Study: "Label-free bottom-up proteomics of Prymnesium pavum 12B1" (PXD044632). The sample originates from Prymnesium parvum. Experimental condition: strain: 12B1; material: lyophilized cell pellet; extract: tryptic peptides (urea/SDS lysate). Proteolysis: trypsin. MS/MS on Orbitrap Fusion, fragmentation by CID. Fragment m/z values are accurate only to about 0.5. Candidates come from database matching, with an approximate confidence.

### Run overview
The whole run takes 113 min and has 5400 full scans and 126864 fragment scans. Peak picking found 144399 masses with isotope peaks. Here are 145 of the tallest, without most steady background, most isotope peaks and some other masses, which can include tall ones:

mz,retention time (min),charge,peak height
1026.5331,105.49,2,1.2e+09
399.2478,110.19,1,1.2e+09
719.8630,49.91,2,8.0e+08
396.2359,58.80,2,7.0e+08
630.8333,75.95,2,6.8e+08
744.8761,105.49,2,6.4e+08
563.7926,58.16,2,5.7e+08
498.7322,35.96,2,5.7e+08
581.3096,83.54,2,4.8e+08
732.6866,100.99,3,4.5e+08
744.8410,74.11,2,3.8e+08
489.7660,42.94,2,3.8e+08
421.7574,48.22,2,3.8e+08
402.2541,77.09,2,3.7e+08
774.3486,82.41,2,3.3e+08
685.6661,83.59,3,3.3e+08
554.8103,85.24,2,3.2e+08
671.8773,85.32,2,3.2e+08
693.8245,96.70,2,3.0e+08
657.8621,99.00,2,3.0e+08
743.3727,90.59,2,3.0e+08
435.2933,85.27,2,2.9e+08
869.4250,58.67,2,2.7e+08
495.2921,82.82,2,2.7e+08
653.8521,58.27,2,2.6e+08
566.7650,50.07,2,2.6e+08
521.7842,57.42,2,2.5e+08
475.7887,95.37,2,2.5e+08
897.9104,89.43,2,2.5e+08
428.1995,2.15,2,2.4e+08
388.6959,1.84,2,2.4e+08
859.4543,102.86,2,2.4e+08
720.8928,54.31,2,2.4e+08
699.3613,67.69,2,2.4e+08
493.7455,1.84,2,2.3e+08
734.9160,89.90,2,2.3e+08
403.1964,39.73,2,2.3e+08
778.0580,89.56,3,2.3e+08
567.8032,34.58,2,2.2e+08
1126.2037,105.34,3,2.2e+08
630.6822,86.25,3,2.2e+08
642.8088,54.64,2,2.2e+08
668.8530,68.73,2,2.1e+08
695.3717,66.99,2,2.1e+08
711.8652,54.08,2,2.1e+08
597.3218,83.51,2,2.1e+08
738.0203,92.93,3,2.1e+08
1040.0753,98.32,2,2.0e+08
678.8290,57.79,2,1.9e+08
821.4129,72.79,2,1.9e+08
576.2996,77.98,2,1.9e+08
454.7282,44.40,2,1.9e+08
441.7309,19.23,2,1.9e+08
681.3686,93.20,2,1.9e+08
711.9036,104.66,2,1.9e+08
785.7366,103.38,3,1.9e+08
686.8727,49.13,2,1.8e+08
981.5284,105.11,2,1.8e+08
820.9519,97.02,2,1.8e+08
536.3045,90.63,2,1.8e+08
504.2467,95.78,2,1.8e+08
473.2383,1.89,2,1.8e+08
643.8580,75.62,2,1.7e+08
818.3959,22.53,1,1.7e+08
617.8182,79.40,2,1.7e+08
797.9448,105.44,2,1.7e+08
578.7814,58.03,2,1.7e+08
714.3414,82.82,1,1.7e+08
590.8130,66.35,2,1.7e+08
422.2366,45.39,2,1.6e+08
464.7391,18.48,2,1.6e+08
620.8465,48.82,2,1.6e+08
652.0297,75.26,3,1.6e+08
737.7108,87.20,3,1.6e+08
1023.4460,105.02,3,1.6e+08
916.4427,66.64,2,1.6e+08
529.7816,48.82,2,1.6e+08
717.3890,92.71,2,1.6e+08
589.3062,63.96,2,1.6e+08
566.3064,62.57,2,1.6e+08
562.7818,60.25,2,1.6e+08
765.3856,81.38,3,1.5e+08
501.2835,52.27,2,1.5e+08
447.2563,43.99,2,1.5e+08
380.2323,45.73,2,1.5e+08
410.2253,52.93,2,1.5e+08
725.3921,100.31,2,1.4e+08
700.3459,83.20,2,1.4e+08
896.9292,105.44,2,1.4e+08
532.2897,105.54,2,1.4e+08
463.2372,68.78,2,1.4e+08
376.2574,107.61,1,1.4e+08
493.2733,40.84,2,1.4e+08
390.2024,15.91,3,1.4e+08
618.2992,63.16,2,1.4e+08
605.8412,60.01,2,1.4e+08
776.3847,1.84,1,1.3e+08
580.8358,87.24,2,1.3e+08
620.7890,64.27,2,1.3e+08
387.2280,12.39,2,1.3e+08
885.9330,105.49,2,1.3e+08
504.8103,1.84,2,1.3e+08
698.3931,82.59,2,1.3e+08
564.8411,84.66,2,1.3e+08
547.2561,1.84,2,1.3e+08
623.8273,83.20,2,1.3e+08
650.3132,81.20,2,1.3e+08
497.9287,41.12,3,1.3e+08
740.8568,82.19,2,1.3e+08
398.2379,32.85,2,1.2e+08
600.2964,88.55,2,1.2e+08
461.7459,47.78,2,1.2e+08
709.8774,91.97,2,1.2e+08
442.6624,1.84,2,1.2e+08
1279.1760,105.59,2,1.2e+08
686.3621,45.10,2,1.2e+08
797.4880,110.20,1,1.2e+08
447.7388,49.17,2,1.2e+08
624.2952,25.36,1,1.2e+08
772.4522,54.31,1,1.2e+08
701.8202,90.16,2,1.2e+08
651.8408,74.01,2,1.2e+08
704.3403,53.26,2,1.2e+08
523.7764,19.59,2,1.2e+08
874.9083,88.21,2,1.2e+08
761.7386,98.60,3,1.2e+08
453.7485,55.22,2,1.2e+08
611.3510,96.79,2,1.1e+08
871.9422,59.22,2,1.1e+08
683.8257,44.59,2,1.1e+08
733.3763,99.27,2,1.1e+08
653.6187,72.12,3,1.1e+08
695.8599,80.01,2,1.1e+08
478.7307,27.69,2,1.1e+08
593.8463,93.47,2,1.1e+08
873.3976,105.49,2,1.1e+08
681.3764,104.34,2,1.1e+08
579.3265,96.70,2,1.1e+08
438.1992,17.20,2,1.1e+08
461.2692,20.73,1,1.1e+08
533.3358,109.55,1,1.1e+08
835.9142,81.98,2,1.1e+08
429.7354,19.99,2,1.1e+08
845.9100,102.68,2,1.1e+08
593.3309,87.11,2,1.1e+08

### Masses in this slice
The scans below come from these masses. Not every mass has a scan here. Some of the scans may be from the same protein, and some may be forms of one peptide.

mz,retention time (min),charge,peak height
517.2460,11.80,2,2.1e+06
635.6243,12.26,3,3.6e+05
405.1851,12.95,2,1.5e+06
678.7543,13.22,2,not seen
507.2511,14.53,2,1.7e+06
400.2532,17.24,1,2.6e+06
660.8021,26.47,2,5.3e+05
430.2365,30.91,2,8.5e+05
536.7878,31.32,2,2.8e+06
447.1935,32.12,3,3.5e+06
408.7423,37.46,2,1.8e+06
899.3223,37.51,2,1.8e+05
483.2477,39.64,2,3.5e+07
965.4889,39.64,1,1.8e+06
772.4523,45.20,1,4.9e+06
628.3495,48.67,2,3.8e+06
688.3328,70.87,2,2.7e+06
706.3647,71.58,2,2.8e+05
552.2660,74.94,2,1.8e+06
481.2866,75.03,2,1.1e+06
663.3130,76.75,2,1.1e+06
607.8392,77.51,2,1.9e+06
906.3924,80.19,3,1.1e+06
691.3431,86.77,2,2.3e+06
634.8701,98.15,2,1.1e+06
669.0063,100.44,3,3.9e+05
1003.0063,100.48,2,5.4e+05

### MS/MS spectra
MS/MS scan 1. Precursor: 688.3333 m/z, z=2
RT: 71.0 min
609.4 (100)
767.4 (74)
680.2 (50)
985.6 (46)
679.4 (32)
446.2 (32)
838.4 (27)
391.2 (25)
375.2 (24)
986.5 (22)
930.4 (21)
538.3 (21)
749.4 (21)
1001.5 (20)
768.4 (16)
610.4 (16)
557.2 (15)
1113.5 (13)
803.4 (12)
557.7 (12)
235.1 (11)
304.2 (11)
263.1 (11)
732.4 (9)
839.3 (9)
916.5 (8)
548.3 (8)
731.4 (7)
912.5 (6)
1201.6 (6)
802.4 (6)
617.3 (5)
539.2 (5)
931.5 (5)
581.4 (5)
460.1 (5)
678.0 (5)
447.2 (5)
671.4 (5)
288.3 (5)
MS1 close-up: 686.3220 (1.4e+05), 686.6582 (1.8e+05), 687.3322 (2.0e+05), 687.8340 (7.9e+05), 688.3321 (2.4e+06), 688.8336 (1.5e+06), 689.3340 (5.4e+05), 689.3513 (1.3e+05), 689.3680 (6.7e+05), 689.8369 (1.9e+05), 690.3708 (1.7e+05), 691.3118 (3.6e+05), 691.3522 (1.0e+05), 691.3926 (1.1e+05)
Fragment matches: {"y2 +ER": 304.2, "y3 +A": 375.2, "y4 +A": 446.2, "y7 +SAY": 767.4, "y8 +A": 838.4, "y9 +F": 985.6, "y10 +Q": 1113.5, "y10^2": 557.2, "b2 +VY": 263.1, "b3 +Q": 391.2, "b4 +F": 538.3, "b8": 930.4, "b9 +A": 1001.5, "b11 +AE": 1201.6, "y10-H2O^2": 548.3, "b8-H2O": 912.5, "a2": 235.1, "a5": 581.4, "y5 or b5": 609.4, "b7-H2O or y7-H2O": 749.4, "precursor-H2O^2": 679.4, "y4 iso1": 447.2, "b4 iso1": 539.2, "y7 iso1": 768.4, "y8 iso1": 839.3, "b8 iso1": 931.5, "y9 iso1": 986.5}
Best match: VYQFASAYAAER
ID confidence: 99%
Protein: phosphoribosylaminoimidazolesuccinocarboxamide synthase (AB1Y20_008033, A0AB34ITM0)

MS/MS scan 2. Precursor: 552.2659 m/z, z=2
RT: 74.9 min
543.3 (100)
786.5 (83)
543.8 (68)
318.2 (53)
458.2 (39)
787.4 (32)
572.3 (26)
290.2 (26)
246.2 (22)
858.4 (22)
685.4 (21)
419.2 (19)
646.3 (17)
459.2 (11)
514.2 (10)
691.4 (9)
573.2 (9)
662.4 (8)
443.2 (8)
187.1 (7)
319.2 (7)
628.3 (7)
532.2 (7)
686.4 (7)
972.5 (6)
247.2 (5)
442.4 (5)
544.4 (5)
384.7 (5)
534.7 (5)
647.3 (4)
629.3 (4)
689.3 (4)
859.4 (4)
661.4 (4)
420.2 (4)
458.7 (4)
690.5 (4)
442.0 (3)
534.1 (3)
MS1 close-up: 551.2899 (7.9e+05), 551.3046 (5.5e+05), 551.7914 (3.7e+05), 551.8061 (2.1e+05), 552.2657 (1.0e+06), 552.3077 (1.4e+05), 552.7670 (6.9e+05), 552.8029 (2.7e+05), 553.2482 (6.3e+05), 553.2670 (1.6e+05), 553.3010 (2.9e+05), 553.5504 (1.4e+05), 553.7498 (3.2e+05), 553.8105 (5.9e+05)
Fragment matches: {"y2 +AR": 246.2, "y4 +PD": 458.2, "y5 +N": 572.3, "y6 +L": 685.4, "y7 +T": 786.5, "y8 +W": 972.5, "b2 +MW": 318.2, "b3 +T": 419.2, "b4 +L": 532.2, "b5 +N": 646.3, "b7 +PD": 858.4, "y7-H2O^2": 384.7, "b4-H2O": 514.2, "b5-H2O": 628.3, "a2": 290.2, "precursor-H2O^2": 543.3, "b3 iso1": 420.2, "y5 iso1": 573.2, "b5 iso1": 647.3, "y6 iso1": 686.4, "y7 iso1": 787.4, "b7 iso1": 859.4}
Best match: MWTLNPDAR
ID confidence: 99%
Protein: Cilia- and flagella-associated protein 52 (AB1Y20_020714, A0AB34JYV6)

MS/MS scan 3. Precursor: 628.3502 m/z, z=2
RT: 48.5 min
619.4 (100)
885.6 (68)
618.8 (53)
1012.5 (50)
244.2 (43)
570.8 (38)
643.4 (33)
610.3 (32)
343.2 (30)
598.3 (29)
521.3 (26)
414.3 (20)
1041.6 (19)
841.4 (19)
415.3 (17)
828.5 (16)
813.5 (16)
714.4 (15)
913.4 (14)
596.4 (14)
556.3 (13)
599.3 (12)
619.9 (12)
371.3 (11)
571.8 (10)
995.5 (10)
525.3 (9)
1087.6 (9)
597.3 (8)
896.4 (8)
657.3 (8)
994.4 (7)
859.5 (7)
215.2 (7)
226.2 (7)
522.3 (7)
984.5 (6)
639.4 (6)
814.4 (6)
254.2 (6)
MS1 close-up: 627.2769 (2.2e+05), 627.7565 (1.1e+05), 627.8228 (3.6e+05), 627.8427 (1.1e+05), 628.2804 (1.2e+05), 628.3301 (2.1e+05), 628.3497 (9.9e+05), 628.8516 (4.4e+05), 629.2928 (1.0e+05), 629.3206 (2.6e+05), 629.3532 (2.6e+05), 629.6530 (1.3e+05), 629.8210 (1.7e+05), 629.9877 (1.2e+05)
Fragment matches: {"y3 +VPK": 343.2, "y6 +GGV": 556.3, "y7 +S": 643.4, "y8 +A": 714.4, "y9 +N": 828.5, "y10 +G": 885.6, "y12 +GV": 1041.6, "y12^2": 521.3, "b2 +LT": 215.2, "b4 +GV": 371.3, "b10": 814.4, "b11 +V": 913.4, "b12 +V": 1012.5, "y2-H2O": 226.2, "b3-H2O": 254.2, "b6-NH3": 525.3, "b7-NH3": 596.4, "b11-NH3": 896.4, "b12-H2O": 994.4, "b12-NH3": 995.5, "y2 or a3": 244.2, "precursor-H2O^2": 619.4}
Best match: LTGVGNASGGVVPK
ID confidence: 99%
Protein: Cilia- and flagella-associated protein 52 (AB1Y20_020714, A0AB34JYV6)

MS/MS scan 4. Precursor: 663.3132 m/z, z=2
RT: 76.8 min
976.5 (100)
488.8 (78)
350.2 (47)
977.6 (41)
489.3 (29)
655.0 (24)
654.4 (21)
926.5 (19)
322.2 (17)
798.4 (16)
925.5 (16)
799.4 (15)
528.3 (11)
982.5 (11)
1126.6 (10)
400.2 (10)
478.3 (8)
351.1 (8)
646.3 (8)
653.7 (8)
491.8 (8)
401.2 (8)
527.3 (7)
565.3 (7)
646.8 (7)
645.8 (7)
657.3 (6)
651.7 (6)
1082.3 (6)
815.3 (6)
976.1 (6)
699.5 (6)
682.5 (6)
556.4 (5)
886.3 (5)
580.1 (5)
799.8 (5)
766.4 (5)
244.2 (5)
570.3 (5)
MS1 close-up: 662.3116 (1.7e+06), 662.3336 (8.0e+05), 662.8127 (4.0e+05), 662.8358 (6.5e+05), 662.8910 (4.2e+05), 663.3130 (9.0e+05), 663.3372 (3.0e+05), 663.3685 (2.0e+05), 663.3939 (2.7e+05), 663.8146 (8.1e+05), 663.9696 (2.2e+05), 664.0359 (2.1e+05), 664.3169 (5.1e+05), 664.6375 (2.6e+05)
Fragment matches: {"y5": 565.3, "y9": 976.5, "y9^2": 488.8, "b2 +YW": 350.2, "b5 +PQA": 646.3, "a2": 322.2, "precursor-H2O^2": 654.4, "b2 iso1": 351.1, "y9 iso1": 977.6}
Best match: YWPQADYAVGR
ID confidence: 90%
Protein: phosphoribosylaminoimidazolesuccinocarboxamide synthase (AB1Y20_008033, A0AB34ITM0)

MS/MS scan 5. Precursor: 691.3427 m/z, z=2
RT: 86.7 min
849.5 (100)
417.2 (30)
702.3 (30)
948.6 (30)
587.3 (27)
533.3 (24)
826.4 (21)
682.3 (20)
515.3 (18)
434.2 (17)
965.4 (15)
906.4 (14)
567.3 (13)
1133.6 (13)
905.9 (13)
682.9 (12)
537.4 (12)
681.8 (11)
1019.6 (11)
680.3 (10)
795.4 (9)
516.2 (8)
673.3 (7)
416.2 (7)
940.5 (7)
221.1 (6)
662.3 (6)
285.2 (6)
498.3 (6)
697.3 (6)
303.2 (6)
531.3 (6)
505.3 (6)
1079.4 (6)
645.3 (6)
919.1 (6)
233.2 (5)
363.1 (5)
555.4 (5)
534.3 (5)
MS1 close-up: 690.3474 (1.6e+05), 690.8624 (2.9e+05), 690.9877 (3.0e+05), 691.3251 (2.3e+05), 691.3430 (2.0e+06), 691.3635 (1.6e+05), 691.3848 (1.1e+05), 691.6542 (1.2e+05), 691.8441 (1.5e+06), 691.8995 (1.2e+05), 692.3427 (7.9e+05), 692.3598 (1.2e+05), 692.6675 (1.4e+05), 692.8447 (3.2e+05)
Fragment matches: {"y2 +QR": 303.2, "y3 +N": 417.2, "y5 +GL": 587.3, "y6 +D": 702.3, "y7 +F": 849.5, "y8 +V": 948.6, "y9 +A": 1019.6, "y10 +N": 1133.6, "y10^2": 567.3, "b3 +TFN": 363.1, "b4 +A": 434.2, "b5 +V": 533.3, "b6 +F": 680.3, "b7 +D": 795.4, "b9 +GL": 965.4, "y2-H2O": 285.2, "b4-H2O": 416.2, "b5-H2O": 515.3, "b6-H2O": 662.3, "a2": 221.1, "a5": 505.3, "precursor-H2O^2": 682.3, "b5 iso1": 534.3}
Best match: TFNAVFDGLNQR
ID confidence: 99%
Protein: aspartate--tRNA ligase (AB1Y20_009852, A0AB34K1K9)

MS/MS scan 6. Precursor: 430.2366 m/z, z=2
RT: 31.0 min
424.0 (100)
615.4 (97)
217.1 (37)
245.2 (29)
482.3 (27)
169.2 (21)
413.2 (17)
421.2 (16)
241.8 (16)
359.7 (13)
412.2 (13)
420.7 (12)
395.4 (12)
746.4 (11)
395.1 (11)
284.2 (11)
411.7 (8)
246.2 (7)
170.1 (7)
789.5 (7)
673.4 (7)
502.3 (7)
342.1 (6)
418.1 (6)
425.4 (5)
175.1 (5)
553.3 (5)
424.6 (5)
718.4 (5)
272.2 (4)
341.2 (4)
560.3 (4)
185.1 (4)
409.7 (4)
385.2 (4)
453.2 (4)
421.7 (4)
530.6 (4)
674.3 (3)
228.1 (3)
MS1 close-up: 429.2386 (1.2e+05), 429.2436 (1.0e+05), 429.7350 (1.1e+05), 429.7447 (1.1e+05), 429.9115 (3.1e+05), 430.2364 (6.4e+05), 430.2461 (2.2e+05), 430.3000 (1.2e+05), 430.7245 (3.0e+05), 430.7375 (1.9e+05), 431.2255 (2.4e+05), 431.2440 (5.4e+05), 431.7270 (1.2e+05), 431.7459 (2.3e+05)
Fragment matches: {"y5": 502.3, "y6 +I": 615.4, "y7 +M": 746.4, "b2 +IM": 245.2, "y3-NH3": 284.2, "a2": 217.1, "precursor-H2O^2": 421.2}
Best match: IMINSGPK
ID confidence: 90%
Protein: Cilia- and flagella-associated protein 52 (AB1Y20_020714, A0AB34JYV6)

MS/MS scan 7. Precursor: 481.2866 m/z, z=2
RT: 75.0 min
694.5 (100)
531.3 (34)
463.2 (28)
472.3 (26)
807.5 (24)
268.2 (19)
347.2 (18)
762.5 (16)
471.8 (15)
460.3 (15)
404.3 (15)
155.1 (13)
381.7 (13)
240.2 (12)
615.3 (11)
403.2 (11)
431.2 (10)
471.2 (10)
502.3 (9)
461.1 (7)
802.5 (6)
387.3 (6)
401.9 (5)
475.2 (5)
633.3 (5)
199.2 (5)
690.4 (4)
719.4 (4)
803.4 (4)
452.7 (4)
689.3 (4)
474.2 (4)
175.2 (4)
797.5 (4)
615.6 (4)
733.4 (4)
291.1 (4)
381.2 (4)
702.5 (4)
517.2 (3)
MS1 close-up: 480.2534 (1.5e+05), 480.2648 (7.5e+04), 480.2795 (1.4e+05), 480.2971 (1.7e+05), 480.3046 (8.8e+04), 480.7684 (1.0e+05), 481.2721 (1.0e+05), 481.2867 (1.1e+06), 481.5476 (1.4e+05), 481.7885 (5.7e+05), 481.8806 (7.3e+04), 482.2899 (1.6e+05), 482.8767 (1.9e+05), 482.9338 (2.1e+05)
Fragment matches: {"y3 +SIK": 347.2, "y4 +I": 460.3, "y5 +A": 531.3, "y6 +Y": 694.5, "y7 +I": 807.5, "y7^2": 404.3, "y8^2 +P": 452.7, "b2 +GP": 155.1, "b3 +I": 268.2, "b4 +Y": 431.2, "b5 +A": 502.3, "b6 +I": 615.3, "b7 +S": 702.5, "b8-H2O": 797.5, "a3": 240.2, "a4": 403.2, "precursor-H2O^2": 472.3}
Best match: GPIYAISIK
ID confidence: 99%
Protein: Cilia- and flagella-associated protein 52 (AB1Y20_020714, A0AB34JYV6)

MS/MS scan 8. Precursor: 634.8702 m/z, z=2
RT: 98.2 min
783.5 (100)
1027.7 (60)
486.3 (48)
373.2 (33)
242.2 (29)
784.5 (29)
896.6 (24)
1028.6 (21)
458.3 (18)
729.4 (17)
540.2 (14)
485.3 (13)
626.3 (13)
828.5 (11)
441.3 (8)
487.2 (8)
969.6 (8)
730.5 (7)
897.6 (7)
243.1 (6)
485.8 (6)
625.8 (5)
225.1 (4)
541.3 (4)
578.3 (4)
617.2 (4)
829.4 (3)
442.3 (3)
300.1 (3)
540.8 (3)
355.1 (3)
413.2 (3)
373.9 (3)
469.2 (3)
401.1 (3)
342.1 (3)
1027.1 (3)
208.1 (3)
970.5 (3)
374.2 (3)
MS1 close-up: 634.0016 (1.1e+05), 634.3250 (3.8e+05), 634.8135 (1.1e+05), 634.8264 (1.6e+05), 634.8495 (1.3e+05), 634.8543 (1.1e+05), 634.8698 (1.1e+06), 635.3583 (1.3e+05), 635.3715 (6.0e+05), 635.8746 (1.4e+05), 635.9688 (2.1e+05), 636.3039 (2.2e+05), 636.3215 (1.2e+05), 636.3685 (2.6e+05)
Fragment matches: {"y4": 458.3, "y7 +PVE": 783.5, "y8 +L": 896.6, "y9 +M": 1027.7, "y10^2 +Q": 578.3, "b2 +LQ": 242.2, "b3 +M": 373.2, "b4 +L": 486.3, "y4-NH3": 441.3, "b2-NH3": 225.1, "b3-H2O": 355.1, "b4-NH3": 469.2, "y4-NH3 iso1": 442.3, "b4 iso1": 487.2, "y7 iso1": 784.5, "y8 iso1": 897.6, "y9 iso1": 1028.6}
Best match: LQMLPVEAIVR
ID confidence: 99%
Protein: phosphoribosylaminoimidazolesuccinocarboxamide synthase (AB1Y20_008033, A0AB34ITM0)

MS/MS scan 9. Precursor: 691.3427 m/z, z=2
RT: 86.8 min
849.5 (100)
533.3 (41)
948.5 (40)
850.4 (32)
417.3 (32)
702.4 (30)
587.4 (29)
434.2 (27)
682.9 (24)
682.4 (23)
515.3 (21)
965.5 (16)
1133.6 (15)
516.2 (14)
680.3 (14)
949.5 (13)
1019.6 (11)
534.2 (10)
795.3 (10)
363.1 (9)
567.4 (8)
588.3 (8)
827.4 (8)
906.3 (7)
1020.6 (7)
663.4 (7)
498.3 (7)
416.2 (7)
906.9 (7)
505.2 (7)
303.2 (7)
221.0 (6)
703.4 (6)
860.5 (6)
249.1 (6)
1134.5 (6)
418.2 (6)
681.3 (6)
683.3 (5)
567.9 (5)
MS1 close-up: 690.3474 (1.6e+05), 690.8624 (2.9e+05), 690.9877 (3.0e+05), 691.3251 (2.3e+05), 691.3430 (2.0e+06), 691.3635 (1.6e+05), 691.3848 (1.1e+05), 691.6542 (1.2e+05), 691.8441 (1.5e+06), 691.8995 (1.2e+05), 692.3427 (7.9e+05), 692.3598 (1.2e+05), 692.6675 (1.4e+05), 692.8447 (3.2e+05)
The same precursor as scan 5 and at about the same time. Shared peaks include scan 5's y3, y5, y6, y7, y8, y9, y10 and y10^2.
Fragment matches: {"y2 +QR": 303.2, "y3 +N": 417.3, "y5 +GL": 587.4, "y6 +D": 702.4, "y7 +F": 849.5, "y8 +V": 948.5, "y9 +A": 1019.6, "y10 +N": 1133.6, "y10^2": 567.4, "b2 +TF": 249.1, "b3 +N": 363.1, "b4 +A": 434.2, "b5 +V": 533.3, "b6 +F": 680.3, "b7 +D": 795.3, "b9 +GL": 965.5, "b4-H2O": 416.2, "b5-H2O": 515.3, "b6-NH3": 663.4, "a2": 221.0, "a5": 505.2, "precursor-H2O^2": 682.4, "y3 iso1": 418.2, "b5 iso1": 534.2, "y5 iso1": 588.3, "b6 iso1": 681.3, "y6 iso1": 703.4, "y7 iso1": 850.4, "y8 iso1": 949.5, "y9 iso1": 1020.6, "y10 iso1": 1134.5}
Best match: TFNAVFDGLNQR
ID confidence: 99%
Protein: aspartate--tRNA ligase (AB1Y20_009852, A0AB34K1K9)

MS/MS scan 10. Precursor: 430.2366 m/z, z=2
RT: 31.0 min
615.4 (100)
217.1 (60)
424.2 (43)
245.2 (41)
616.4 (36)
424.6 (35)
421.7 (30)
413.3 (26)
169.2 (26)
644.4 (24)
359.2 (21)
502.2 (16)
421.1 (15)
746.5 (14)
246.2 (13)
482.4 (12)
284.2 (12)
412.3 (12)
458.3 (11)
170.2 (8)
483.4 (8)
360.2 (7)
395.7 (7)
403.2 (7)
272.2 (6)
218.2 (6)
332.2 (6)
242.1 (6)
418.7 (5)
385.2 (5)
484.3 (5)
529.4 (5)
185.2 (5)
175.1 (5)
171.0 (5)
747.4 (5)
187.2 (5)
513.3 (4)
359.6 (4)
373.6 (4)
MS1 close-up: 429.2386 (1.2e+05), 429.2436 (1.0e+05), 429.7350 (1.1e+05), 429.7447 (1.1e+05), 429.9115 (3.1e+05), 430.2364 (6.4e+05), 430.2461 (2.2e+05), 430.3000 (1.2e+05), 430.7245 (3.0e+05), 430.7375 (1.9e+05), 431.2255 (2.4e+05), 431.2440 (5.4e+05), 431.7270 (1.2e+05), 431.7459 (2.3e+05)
Same precursor as scan 6 and at about the same time. The peaks in common include scan 6's b2, y5, y6 and y7.
Fragment matches: {"y5": 502.2, "y6 +I": 615.4, "y7 +M": 746.5, "b2 +IM": 245.2, "y3-NH3": 284.2, "a2": 217.1, "precursor-H2O^2": 421.1, "y7 iso1": 747.4}
Best match: IMINSGPK
ID confidence: 95%
Protein: Cilia- and flagella-associated protein 52 (AB1Y20_020714, A0AB34JYV6)

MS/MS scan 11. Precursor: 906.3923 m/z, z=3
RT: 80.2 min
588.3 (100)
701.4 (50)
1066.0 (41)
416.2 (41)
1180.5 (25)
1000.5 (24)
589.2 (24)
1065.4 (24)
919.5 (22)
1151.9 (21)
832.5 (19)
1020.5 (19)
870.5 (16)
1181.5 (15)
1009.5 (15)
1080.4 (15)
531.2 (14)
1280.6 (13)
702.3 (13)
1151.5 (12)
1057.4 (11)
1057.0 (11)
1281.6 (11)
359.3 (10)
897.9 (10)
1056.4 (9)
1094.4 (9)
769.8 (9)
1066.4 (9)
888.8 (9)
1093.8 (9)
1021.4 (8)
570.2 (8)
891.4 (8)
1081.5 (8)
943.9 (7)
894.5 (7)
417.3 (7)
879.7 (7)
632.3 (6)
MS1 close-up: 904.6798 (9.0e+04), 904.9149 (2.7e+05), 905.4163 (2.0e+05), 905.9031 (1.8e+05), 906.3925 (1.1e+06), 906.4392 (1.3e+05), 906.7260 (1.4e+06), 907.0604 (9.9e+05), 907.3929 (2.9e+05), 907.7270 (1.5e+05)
Fragment matches: {"y3 +PSR": 359.3, "y4 +G": 416.2, "y5 +D": 531.2, "y6 +G": 588.3, "y7 +L": 701.4, "y8 +M": 832.5, "y9 +S": 919.5, "y10 +T": 1020.5, "y11 +C[+57.0215]": 1180.5, "b10": 1080.4, "b12 +TV": 1280.6, "b17^2": 943.9, "b19^2 +ML": 1065.4, "b20^2 +G": 1094.4, "b21^2 +D": 1151.9, "y6-H2O": 570.2, "b19-H2O^2": 1056.4, "y4 iso1": 417.3, "y6 iso1": 589.2, "y7 iso1": 702.3, "y10 iso1": 1021.4, "b10 iso1": 1081.5, "b12 iso1": 1281.6}
Best match: ADLGDHDENITVEQC[+57.0215]TSMLGDGPSR
ID confidence: 99%
Protein: phosphoribosylaminoimidazolesuccinocarboxamide synthase (AB1Y20_008033, A0AB34ITM0)

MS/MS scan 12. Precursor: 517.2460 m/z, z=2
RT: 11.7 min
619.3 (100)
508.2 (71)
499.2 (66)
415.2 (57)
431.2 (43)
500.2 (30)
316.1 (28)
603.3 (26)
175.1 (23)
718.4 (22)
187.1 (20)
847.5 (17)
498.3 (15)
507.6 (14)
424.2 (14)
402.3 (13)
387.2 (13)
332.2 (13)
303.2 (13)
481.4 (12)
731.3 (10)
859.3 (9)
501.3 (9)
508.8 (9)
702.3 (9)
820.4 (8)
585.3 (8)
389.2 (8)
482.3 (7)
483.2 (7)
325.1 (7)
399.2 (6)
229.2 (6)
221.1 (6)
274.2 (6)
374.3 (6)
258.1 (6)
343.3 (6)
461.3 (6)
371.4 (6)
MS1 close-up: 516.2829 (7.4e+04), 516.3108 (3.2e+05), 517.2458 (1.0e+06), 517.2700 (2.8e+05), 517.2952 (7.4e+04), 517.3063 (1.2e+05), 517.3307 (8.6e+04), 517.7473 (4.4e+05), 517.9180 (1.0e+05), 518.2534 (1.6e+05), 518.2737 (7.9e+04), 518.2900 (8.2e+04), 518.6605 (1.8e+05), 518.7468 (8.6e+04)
Fragment matches: {"y1 +R": 175.1, "y2 +Q": 303.2, "y3 +A": 374.3, "y4 +G": 431.2, "y6 +TS": 619.3, "y7 +V": 718.4, "y8 +E": 847.5, "y8^2": 424.2, "b2 +GE": 187.1, "b3 +E": 316.1, "b4 +V": 415.2, "b6 +TS": 603.3, "b8 +GA": 731.3, "b9 +Q": 859.3, "b5-H2O": 498.3, "b6-H2O": 585.3, "a4": 387.2, "precursor-H2O^2": 508.2}
Best match: GEEVTSGAQR
ID confidence: 99%
Protein: aspartate--tRNA ligase (AB1Y20_009852, A0AB34K1K9)

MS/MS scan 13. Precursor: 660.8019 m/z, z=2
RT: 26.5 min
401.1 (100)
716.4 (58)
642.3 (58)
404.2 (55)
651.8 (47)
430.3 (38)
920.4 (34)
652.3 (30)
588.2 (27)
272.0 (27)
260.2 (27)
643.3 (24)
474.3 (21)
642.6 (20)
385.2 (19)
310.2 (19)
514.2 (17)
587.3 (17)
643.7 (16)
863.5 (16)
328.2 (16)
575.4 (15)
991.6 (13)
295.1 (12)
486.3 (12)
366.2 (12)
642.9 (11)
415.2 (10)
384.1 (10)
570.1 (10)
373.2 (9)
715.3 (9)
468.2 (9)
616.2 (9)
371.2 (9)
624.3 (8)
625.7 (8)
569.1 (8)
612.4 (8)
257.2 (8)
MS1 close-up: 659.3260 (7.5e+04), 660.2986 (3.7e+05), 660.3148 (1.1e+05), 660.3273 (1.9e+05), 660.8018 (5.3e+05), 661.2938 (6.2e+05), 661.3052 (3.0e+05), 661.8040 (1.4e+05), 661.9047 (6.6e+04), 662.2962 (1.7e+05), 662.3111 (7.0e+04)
Fragment matches: {"y5": 474.3, "y8 +GAN": 716.4, "y9 +F": 863.5, "y10 +G": 920.4, "y11 +A": 991.6, "y13^2 +GT": 575.4, "b5": 401.1, "y3-H2O": 328.2, "b5-NH3": 384.1, "b7-H2O": 587.3, "b9-H2O": 715.3, "a5": 373.2, "a6": 430.3, "y6 or b7-NH3": 588.2, "precursor-H2O^2": 651.8}
Best match: GNGTAGFGANGANGR
ID confidence: 99%
Protein: Uncharacterized protein (AB1Y20_015925, A0AB34JY43)

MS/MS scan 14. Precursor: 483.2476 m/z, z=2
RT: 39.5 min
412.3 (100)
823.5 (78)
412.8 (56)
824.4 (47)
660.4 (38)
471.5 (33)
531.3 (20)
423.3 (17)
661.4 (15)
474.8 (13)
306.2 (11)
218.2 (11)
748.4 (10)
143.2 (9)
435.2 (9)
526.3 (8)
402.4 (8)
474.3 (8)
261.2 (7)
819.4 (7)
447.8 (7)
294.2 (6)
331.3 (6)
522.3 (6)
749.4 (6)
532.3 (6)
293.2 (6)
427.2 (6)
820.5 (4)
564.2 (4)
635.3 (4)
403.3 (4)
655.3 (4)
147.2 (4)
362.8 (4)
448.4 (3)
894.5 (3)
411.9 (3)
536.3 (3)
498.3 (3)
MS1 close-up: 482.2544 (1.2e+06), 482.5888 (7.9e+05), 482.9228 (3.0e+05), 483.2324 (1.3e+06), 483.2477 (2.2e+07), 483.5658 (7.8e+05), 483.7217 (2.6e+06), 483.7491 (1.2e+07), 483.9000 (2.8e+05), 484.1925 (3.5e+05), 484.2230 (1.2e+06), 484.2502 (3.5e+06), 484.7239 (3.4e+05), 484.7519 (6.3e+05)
Fragment matches: {"y1 +K": 147.2, "y2 +A": 218.2, "y3 +L": 331.3, "y4 +A": 402.4, "y5 +E": 531.3, "y6 +E": 660.4, "y7 +Y": 823.5, "y7^2": 412.3, "y8 +A": 894.5, "y8^2": 447.8, "b2 +AA": 143.2, "b3 +Y": 306.2, "b4 +E": 435.2, "b5 +E": 564.2, "b6 +A": 635.3, "b7 +L": 748.4, "b8 +A": 819.4, "a5": 536.3, "precursor-H2O^2": 474.3, "y5 iso1": 532.3, "y6 iso1": 661.4, "b7 iso1": 749.4, "b8 iso1": 820.5, "y7 iso1": 824.4}
Best match: AAYEEALAK
ID confidence: 99%
Protein: Uncharacterized protein (AB1Y20_008391, A0AB34IRA7)

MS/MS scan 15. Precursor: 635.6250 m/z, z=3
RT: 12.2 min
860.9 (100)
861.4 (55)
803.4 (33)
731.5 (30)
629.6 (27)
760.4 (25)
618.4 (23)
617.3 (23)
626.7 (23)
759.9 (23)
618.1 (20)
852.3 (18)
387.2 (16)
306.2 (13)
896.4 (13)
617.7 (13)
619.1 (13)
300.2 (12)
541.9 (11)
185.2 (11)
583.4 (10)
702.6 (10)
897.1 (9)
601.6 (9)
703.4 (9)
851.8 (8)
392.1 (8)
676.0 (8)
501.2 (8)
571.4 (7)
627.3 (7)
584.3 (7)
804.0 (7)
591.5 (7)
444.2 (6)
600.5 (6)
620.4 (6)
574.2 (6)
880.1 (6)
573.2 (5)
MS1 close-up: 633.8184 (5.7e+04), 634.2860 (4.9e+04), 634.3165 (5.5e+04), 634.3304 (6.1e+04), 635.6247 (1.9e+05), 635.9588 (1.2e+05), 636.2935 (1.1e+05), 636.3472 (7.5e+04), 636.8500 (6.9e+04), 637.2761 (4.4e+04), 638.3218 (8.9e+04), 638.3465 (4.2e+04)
Fragment matches: {"y8": 861.4, "y14^2": 731.5, "y15^2 +G": 759.9, "y16^2 +S": 803.4, "y17^2 +D": 860.9, "y18^2 +A": 896.4, "b2 +LA": 185.2, "b3 +D": 300.2, "b6 +SGG": 501.2, "b18^2": 880.1, "b4 or b9^2": 387.2}
Best match: LADSGGNTGDRGQTNAENK
ID confidence: 99%
Protein: Uncharacterized protein (AB1Y20_015925, A0AB34JY43)

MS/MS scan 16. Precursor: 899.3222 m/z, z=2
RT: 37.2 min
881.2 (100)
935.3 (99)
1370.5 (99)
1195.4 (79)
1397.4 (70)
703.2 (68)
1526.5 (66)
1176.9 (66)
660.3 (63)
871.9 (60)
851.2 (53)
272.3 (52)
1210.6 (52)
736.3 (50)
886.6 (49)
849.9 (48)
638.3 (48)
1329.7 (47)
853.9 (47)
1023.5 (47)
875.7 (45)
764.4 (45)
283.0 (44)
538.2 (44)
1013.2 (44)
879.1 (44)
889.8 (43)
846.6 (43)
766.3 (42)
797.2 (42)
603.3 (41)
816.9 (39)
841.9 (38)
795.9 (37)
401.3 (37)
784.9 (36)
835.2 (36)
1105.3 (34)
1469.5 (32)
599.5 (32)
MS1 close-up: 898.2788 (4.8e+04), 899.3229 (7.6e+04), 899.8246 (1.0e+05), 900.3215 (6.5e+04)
Fragment matches: {"y3 +EPR": 401.3, "y5 +SD": 603.3, "y6 +G": 660.3, "y8 +C[+57.0215]D": 935.3, "y10 +DC[+57.0215]": 1210.6, "y11 +C[+57.0215]": 1370.5, "y12 +V": 1469.5, "y15^2 +GDG": 849.9, "b7": 703.2, "b9 +C[+57.0215]C[+57.0215]": 1023.5, "b11 +DG": 1195.4, "b13 +SD": 1397.4, "y2 or b3": 272.3, "y13 or b14": 1526.5}
Best match: VGDGVC[+57.0215]DC[+57.0215]C[+57.0215]DGSDEPR
ID confidence: 99%
Protein: Glucosidase 2 subunit beta (AB1Y20_011864, A0AB34IKM1)

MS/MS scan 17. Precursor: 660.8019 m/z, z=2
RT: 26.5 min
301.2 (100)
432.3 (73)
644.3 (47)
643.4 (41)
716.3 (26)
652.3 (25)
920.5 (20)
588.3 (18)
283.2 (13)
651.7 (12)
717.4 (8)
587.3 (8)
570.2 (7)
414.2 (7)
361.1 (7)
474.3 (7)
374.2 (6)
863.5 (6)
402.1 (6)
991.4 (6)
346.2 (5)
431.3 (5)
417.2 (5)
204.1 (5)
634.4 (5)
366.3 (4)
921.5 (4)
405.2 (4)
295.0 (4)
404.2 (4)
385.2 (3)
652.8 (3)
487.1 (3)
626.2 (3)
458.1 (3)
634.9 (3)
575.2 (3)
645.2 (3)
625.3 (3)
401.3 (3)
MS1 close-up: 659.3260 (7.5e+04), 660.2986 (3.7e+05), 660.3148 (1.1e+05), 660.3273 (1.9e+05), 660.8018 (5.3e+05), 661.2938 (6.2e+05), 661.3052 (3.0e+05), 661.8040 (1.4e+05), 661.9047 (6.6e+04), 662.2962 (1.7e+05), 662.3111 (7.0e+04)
Same precursor as scan 13 and at about the same time. Shared peaks include that scan's b5, y5, y8, y9, y10 and y11.
Fragment matches: {"y3 +NGR": 346.2, "y4 +A": 417.2, "y5 +G": 474.3, "y6 +N": 588.3, "y8 +GA": 716.3, "y9 +F": 863.5, "y9^2": 432.3, "y10 +G": 920.5, "y11 +A": 991.4, "b5": 401.3, "b6 +G": 458.1, "y6-H2O": 570.2, "b7-H2O": 587.3, "b8-H2O": 644.3, "precursor-H2O^2": 651.7, "y8 iso1": 717.4, "y10 iso1": 921.5}
Best match: GNGTAGFGANGANGR
ID confidence: 99%
Protein: Uncharacterized protein (AB1Y20_015925, A0AB34JY43)

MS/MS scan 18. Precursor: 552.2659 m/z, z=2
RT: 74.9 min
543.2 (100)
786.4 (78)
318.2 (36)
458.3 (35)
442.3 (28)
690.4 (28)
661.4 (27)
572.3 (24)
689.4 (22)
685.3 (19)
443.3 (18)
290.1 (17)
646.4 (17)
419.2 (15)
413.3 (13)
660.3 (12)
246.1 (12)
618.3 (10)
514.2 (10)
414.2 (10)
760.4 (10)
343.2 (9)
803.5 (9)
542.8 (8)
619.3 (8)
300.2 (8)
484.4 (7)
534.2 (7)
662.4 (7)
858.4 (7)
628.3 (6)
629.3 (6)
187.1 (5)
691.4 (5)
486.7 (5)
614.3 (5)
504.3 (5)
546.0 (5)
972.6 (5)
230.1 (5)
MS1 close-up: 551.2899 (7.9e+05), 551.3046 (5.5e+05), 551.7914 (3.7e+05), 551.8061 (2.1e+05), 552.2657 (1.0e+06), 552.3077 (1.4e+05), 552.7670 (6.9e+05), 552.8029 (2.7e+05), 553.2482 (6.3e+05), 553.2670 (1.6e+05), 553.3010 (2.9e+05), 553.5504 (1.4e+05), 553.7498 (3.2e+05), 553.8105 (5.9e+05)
Same precursor as scan 2 and at about the same time. Recurring here: scan 2's b5, b7, y2, y4, y5, y6, y7 and y8.
Fragment matches: {"y2 +AR": 246.1, "y4 +PD": 458.3, "y4^2": 230.1, "y5 +N": 572.3, "y6 +L": 685.3, "y7 +T": 786.4, "y8 +W": 972.6, "y8^2": 486.7, "b2 +MW": 318.2, "b3 +T": 419.2, "b5 +LN": 646.4, "b7 +PD": 858.4, "b2-H2O": 300.2, "b4-H2O": 514.2, "b5-H2O": 628.3, "a2": 290.1, "a4": 504.3, "a5": 618.3, "y3-H2O or y6^2": 343.2, "precursor-H2O^2": 543.2}
Best match: MWTLNPDAR
ID confidence: 99%
Protein: Cilia- and flagella-associated protein 52 (AB1Y20_020714, A0AB34JYV6)

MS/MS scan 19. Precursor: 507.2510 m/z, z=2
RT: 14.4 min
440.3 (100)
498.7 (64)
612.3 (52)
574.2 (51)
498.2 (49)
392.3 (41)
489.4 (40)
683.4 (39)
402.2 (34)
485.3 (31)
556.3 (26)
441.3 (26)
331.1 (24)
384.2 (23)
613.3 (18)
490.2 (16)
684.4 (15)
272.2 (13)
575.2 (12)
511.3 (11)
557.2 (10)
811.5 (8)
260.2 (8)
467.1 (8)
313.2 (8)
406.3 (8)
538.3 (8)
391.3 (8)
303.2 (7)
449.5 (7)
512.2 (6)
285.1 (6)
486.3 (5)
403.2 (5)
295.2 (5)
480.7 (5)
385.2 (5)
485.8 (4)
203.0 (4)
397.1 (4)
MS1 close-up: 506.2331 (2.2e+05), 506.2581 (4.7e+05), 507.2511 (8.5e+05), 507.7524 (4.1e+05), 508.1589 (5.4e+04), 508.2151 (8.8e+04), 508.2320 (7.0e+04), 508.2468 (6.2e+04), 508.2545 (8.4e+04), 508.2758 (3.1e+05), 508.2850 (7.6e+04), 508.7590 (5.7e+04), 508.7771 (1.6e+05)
Fragment matches: {"y2 +PR": 272.2, "y4 +PA": 440.3, "y5 +A": 511.3, "y6 +T": 612.3, "y7 +A": 683.4, "y9 +GA": 811.5, "y9^2": 406.3, "b2 +SD": 203.0, "b3 +G": 260.2, "b4 +A": 331.1, "b5 +A": 402.2, "b7 +TA": 574.2, "b4-H2O": 313.2, "b5-H2O": 384.2, "b6-H2O": 485.3, "b7-H2O": 556.3, "a4": 303.2, "precursor-H2O^2": 498.2, "b5 iso1": 403.2, "y4 iso1": 441.3, "b7-H2O iso1": 557.2, "b7 iso1": 575.2, "y6 iso1": 613.3, "y7 iso1": 684.4}
Best match: SDGAATAPAPR
ID confidence: 99%
Protein: VTT domain-containing protein (AB1Y20_007011, A0AB34IZY5)

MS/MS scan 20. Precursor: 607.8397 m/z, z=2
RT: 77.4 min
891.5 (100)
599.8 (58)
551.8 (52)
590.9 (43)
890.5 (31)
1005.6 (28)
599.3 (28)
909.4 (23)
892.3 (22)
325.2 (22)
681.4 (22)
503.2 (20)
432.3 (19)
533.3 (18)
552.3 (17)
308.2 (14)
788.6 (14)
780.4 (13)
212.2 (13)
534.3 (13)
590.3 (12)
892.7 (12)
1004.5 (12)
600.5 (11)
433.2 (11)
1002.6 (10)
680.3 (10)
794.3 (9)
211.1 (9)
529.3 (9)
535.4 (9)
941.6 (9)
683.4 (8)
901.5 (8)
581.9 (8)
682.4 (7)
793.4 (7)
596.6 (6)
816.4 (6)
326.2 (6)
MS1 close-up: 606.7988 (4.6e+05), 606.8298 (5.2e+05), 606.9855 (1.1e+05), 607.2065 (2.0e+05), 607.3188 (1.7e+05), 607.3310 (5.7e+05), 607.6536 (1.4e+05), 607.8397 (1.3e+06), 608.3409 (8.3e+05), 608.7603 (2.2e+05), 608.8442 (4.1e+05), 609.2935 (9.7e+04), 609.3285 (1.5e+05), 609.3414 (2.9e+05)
Fragment matches: {"y4": 432.3, "y5 +T": 533.3, "y6 +F": 680.3, "y7 +L": 793.4, "y8 +P": 890.5, "y9 +N": 1004.5, "b2 +LP": 211.1, "b3 +N": 325.2, "b5 +PL": 535.4, "b3-NH3": 308.2}
Best match: LPNPLFTPSTK
ID confidence: 99%
Protein: phosphoribosylaminoimidazolesuccinocarboxamide synthase (AB1Y20_008033, A0AB34ITM0)

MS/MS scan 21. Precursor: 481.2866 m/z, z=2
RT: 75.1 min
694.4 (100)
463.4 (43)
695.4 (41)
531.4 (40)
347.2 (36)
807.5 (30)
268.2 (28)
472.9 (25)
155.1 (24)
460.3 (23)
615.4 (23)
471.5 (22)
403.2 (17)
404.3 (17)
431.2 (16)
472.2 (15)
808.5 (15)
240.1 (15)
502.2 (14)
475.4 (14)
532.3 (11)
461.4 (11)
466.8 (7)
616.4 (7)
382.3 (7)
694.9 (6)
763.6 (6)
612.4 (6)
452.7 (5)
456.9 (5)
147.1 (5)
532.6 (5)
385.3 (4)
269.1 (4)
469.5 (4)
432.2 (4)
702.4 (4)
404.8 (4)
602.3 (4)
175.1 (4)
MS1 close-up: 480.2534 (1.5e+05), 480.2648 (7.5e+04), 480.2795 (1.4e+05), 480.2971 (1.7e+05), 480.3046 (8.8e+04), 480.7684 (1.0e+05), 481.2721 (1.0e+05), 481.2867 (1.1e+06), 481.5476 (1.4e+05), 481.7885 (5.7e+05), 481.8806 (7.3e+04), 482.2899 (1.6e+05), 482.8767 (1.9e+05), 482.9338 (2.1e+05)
The same precursor as scan 7 and at about the same time. Recurring here: scan 7's b6, b7, y3, y4, y5, y6, y7 and y8^2.
Fragment matches: {"y1 +K": 147.1, "y3 +SI": 347.2, "y4 +I": 460.3, "y5 +A": 531.4, "y6 +Y": 694.4, "y7 +I": 807.5, "y8^2 +P": 452.7, "b2 +GP": 155.1, "b3 +I": 268.2, "b4 +Y": 431.2, "b5 +A": 502.2, "b6 +I": 615.4, "b7 +S": 702.4, "a3": 240.1, "a4": 403.2, "precursor-H2O^2": 472.2, "b4 iso1": 432.2, "y5 iso1": 532.3, "b6 iso1": 616.4, "y7 iso1": 808.5}
Best match: GPIYAISIK
ID confidence: 99%
Protein: Cilia- and flagella-associated protein 52 (AB1Y20_020714, A0AB34JYV6)

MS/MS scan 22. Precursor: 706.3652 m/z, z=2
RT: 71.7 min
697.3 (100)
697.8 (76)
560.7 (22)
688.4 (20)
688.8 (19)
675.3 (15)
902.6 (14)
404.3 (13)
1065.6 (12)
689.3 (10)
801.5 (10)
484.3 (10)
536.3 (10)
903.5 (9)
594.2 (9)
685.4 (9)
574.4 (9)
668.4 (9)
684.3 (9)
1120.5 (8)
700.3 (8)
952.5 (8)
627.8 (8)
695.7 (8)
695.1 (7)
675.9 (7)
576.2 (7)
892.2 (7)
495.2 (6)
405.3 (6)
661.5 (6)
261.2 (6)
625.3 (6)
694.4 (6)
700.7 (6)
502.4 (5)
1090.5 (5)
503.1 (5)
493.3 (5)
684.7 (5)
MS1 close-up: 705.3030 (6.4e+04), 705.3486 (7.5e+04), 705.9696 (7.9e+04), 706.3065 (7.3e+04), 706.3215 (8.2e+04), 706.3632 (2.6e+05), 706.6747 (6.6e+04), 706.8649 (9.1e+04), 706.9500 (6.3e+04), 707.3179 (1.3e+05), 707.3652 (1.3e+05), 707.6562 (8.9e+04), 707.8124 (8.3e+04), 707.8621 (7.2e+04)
Fragment matches: {"y4": 404.3, "y6 +AV": 574.4, "y8 +VQ": 801.5, "y9 +T": 902.6, "y10 +Y": 1065.6, "y7-NH3": 685.4, "b4-NH3": 493.3, "b5-NH3": 594.2, "b10-NH3": 1090.5, "precursor-H2O^2": 697.3, "y9 iso1": 903.5}
Best match: QSMYTVQAVVSAK
ID confidence: 99%
Protein: aspartate--tRNA ligase (AB1Y20_009852, A0AB34K1K9)

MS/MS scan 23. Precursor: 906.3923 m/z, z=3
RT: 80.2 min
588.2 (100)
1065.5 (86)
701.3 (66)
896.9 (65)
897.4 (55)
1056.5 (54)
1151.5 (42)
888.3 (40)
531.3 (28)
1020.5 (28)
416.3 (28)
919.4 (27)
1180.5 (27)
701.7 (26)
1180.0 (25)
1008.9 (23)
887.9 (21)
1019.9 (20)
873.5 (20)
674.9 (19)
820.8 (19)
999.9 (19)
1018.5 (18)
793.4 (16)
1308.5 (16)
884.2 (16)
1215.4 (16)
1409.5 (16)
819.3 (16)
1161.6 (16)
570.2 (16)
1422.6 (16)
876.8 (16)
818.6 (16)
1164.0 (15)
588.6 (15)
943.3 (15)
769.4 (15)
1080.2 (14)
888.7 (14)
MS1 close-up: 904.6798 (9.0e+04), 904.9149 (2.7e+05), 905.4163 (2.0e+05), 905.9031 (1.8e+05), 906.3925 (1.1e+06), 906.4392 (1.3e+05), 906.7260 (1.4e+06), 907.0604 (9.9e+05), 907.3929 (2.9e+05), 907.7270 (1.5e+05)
The same precursor as scan 11 and at about the same time. Recurring here: scan 11's b21^2, y4, y5, y6, y7, y9, y10 and y11.
Fragment matches: {"y4": 416.3, "y5 +D": 531.3, "y6 +G": 588.2, "y7 +L": 701.3, "y9 +SM": 919.4, "y10 +T": 1020.5, "y11 +C[+57.0215]": 1180.5, "y12 +Q": 1308.5, "y15^2 +TVE": 819.3, "b17^2": 943.3, "b18^2 +M": 1008.9, "b19^2 +L": 1065.5, "b21^2 +GD": 1151.5, "b22^2 +G": 1180.0, "y6-H2O": 570.2, "b19-H2O^2": 1056.5}
Best match: ADLGDHDENITVEQC[+57.0215]TSMLGDGPSR
ID confidence: 90%
Protein: phosphoribosylaminoimidazolesuccinocarboxamide synthase (AB1Y20_008033, A0AB34ITM0)

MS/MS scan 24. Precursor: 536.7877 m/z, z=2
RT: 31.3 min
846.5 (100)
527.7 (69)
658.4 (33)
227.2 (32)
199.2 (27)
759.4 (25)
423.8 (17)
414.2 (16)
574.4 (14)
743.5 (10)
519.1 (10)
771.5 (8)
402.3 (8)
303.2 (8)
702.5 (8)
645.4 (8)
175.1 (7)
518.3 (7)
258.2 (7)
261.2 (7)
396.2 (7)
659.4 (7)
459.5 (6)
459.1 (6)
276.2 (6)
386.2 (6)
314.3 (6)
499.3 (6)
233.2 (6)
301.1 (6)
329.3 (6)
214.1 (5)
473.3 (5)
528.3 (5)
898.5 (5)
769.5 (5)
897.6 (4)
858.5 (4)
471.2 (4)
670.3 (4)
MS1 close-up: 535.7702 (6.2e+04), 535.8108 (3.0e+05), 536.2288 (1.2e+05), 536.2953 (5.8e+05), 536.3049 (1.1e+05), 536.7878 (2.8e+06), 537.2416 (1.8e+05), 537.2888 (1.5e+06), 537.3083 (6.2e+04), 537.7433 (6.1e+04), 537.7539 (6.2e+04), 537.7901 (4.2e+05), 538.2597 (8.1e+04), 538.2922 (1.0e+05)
Fragment matches: {"y1 +R": 175.1, "y3 +QV": 402.3, "y5 +DG": 574.4, "y6 +A": 645.4, "y7 +G": 702.5, "y8 +G": 759.4, "y9 +S": 846.5, "y9^2": 423.8, "b2 +IL": 227.2, "b3 +S": 314.3, "b6 +GGA": 499.3, "b10": 898.5, "a2": 199.2, "a9": 771.5, "precursor-H2O^2": 527.7}
Best match: ILSGGADGQVR
ID confidence: 99%
Protein: Cilia- and flagella-associated protein 52 (AB1Y20_020714, A0AB34JYV6)

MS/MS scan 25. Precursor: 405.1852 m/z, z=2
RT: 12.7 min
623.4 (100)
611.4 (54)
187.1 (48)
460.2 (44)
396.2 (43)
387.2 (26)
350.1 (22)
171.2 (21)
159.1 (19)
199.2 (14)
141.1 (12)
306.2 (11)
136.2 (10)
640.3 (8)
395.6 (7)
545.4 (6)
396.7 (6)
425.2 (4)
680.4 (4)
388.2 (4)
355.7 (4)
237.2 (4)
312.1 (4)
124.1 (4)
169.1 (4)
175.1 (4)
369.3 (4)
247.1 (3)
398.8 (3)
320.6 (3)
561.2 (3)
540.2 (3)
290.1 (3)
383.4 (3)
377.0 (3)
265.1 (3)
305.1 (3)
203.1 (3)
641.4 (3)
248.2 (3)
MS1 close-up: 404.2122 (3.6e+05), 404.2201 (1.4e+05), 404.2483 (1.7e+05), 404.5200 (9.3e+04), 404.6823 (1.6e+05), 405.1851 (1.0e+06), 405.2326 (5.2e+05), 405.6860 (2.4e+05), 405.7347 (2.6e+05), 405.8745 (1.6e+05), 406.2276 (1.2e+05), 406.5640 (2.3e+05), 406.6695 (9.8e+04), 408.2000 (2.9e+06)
Fragment matches: no assignments
Best match: no reliable match

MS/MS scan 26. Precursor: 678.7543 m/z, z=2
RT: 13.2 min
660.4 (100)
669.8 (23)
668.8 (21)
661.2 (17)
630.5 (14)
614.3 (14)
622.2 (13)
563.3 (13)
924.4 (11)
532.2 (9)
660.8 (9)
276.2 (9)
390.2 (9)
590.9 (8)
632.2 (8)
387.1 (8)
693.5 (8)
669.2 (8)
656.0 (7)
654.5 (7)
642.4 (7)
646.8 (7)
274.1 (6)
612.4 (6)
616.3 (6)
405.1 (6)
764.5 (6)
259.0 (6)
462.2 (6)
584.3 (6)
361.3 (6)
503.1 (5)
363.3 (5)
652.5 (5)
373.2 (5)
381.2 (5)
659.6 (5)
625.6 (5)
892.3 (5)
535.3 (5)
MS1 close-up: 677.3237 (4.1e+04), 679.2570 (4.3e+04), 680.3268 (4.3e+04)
Fragment matches: {"y2 +TR": 276.2, "y4 +GE": 462.2, "y5 +C[+57.0215]": 622.2, "y6 +A": 693.5, "y7 +A": 764.5, "y8 +C[+57.0215]": 924.4, "y3-H2O": 387.1, "y11-H2O^2": 590.9, "precursor-H2O^2": 669.8}
Best match: SAGGC[+57.0215]C[+57.0215]AAC[+57.0215]GETR
ID confidence: 99%
Protein: Peptidylprolyl isomerase (AB1Y20_017017, A0AB34I9P9)

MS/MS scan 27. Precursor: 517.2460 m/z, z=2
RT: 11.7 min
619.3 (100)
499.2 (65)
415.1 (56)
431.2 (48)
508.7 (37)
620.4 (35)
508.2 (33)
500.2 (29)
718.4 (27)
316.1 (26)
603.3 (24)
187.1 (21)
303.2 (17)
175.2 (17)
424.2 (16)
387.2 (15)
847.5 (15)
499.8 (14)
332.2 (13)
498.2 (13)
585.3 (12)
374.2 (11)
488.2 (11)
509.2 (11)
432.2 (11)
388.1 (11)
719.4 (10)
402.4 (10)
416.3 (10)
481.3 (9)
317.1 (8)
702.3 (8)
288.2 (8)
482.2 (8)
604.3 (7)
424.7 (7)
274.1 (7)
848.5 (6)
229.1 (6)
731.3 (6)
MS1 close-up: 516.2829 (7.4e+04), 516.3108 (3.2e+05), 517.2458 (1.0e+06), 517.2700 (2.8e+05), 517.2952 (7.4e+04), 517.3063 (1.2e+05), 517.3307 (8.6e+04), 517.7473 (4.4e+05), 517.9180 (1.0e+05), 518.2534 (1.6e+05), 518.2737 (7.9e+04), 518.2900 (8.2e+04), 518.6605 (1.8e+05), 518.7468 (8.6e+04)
The same precursor as scan 12 and at about the same time. Shared peaks include that scan's y1, y2, y3, y4, y6, y7, y8 and y8^2.
Fragment matches: {"y1 +R": 175.2, "y2 +Q": 303.2, "y3 +A": 374.2, "y4 +G": 431.2, "y6 +TS": 619.3, "y7 +V": 718.4, "y8 +E": 847.5, "y8^2": 424.2, "b2 +GE": 187.1, "b3 +E": 316.1, "b4 +V": 415.1, "b6 +TS": 603.3, "b8 +GA": 731.3, "b5-H2O": 498.2, "b6-H2O": 585.3, "a3": 288.2, "a4": 387.2, "a5": 488.2, "precursor-H2O^2": 508.7, "b4 iso1": 416.3, "y4 iso1": 432.2, "b6 iso1": 604.3, "y6 iso1": 620.4, "y7 iso1": 719.4, "y8 iso1": 848.5}
Best match: GEEVTSGAQR
ID confidence: 99%
Protein: aspartate--tRNA ligase (AB1Y20_009852, A0AB34K1K9)

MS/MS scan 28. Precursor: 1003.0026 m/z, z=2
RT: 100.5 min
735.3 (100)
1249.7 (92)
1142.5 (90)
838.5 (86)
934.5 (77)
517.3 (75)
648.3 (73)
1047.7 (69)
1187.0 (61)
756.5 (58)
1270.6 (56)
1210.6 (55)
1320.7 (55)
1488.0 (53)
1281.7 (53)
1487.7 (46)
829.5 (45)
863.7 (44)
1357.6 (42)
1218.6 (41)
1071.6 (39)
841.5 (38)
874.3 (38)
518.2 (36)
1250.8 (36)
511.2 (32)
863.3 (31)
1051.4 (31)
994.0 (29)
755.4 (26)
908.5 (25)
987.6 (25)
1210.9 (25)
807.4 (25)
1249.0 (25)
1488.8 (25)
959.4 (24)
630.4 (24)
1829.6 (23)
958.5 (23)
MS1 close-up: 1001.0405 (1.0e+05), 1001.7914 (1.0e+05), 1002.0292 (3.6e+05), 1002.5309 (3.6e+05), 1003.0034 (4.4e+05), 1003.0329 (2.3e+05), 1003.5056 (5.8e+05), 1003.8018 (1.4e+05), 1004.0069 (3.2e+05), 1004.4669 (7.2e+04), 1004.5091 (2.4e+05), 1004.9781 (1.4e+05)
Fragment matches: {"y5": 648.3, "y6 +S": 735.3, "y7 +Q": 863.3, "y8 +A": 934.5, "y9 +L": 1047.7, "y10 +Y": 1210.6, "y11 +A": 1281.7, "y15^2": 807.4, "b9": 958.5, "b10 +L": 1071.6, "b11 +A": 1142.5, "b12 +Q": 1270.6, "b13 +S": 1357.6, "y5-H2O": 630.4, "a4": 511.2, "precursor-H2O^2": 994.0}
Best match: VEYFGGAAYLAQSPQLYK
ID confidence: 90%
Protein: aspartate--tRNA ligase (AB1Y20_009852, A0AB34K1K9)

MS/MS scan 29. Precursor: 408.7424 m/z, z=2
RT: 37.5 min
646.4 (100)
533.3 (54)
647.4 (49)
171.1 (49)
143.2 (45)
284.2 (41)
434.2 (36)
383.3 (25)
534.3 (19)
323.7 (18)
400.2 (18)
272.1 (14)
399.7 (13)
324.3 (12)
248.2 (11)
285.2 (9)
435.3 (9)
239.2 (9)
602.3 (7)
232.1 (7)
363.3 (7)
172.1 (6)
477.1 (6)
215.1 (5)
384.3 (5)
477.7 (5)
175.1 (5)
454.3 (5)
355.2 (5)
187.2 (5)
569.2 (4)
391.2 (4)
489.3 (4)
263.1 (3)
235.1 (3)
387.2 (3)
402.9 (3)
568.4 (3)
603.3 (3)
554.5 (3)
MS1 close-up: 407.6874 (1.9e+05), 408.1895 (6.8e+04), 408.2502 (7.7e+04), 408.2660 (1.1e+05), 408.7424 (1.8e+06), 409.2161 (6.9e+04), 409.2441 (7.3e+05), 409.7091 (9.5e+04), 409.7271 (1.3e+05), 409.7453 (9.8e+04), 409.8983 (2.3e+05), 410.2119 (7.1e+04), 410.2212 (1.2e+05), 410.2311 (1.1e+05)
Fragment matches: {"y2 +TK": 248.2, "y3 +D": 363.3, "y4 +A": 434.2, "y5 +V": 533.3, "y6 +L": 646.4, "y6^2": 323.7, "b2 +GI": 171.1, "b3 +L": 284.2, "b4 +V": 383.3, "b5 +A": 454.3, "b6 +D": 569.2, "a2": 143.2, "precursor-H2O^2": 399.7, "b4 iso1": 384.3, "y4 iso1": 435.3, "y5 iso1": 534.3, "y6 iso1": 647.4}
Best match: GILVADTK
ID confidence: 75%
Runners-up: GLLVADTK [20%]
Protein: phosphoribosylaminoimidazolesuccinocarboxamide synthase (AB1Y20_008033, A0AB34ITM0)

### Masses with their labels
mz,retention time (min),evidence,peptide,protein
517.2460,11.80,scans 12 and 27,GEEVTSGAQR,aspartate--tRNA ligase (A0AB34K1K9)
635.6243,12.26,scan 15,LADSGGNTGDRGQTNAENK,Uncharacterized protein (A0AB34JY43)
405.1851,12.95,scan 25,unassigned,-
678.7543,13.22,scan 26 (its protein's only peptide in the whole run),SAGGC[+57.0215]C[+57.0215]AAC[+57.0215]GETR,Peptidylprolyl isomerase (A0AB34I9P9) (rests on one peptide)
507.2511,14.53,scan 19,SDGAATAPAPR,VTT domain-containing protein (A0AB34IZY5)
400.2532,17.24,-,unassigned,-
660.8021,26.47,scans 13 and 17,GNGTAGFGANGANGR,Uncharacterized protein (A0AB34JY43)
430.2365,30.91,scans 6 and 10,IMINSGPK,Cilia- and flagella-associated protein 52 (A0AB34JYV6)
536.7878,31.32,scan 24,ILSGGADGQVR,Cilia- and flagella-associated protein 52 (A0AB34JYV6)
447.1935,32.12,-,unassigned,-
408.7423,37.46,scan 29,GILVADTK (I or L uncertain),phosphoribosylaminoimidazolesuccinocarboxamide synthase (A0AB34ITM0)
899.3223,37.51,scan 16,VGDGVC[+57.0215]DC[+57.0215]C[+57.0215]DGSDEPR,Glucosidase 2 subunit beta (A0AB34IKM1)
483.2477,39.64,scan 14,AAYEEALAK,Uncharacterized protein (A0AB34IRA7)
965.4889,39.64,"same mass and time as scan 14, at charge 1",AAYEEALAK,Uncharacterized protein (A0AB34IRA7)
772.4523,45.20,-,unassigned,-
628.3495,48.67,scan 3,LTGVGNASGGVVPK,Cilia- and flagella-associated protein 52 (A0AB34JYV6)
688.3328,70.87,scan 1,VYQFASAYAAER,phosphoribosylaminoimidazolesuccinocarboxamide synthase (A0AB34ITM0)
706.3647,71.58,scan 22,QSMYTVQAVVSAK,aspartate--tRNA ligase (A0AB34K1K9)
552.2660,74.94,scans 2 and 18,MWTLNPDAR,Cilia- and flagella-associated protein 52 (A0AB34JYV6)
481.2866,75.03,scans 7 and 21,GPIYAISIK,Cilia- and flagella-associated protein 52 (A0AB34JYV6)
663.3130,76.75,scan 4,YWPQADYAVGR,phosphoribosylaminoimidazolesuccinocarboxamide synthase (A0AB34ITM0)
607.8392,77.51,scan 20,LPNPLFTPSTK,phosphoribosylaminoimidazolesuccinocarboxamide synthase (A0AB34ITM0)
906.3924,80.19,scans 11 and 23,ADLGDHDENITVEQC[+57.0215]TSMLGDGPSR,phosphoribosylaminoimidazolesuccinocarboxamide synthase (A0AB34ITM0)
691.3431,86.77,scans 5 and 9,TFNAVFDGLNQR,aspartate--tRNA ligase (A0AB34K1K9)
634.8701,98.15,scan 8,LQMLPVEAIVR,phosphoribosylaminoimidazolesuccinocarboxamide synthase (A0AB34ITM0)
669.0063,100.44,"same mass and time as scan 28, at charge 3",VEYFGGAAYLAQSPQLYK,aspartate--tRNA ligase (A0AB34K1K9)
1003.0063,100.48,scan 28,VEYFGGAAYLAQSPQLYK,aspartate--tRNA ligase (A0AB34K1K9)

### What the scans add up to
- Scans 1, 4, 8, 11, 20, 23 and 29: 6 peptides of phosphoribosylaminoimidazolesuccinocarboxamide synthase (AB1Y20_008033, A0AB34ITM0). These scans cover residues 112-122, 154-189, 198-217 and 245-255 of its 308 residues.
- Scans 2, 3, 6, 7, 10, 18, 21 and 24: 5 peptides of Cilia- and flagella-associated protein 52 (AB1Y20_020714, A0AB34JYV6). These scans cover residues 179-187, 233-240, 411-424, 439-449 and 469-477 of its 633 residues.
- Scans 5, 9, 12, 22, 27 and 28: 4 peptides of aspartate--tRNA ligase (AB1Y20_009852, A0AB34K1K9). These scans cover residues 117-129, 270-287, 342-353 and 482-491 of its 563 residues.
- Scans 13, 15 and 17: 2 peptides of Uncharacterized protein (AB1Y20_015925, A0AB34JY43). These scans cover residues 87-105 and 192-206 of its 534 residues.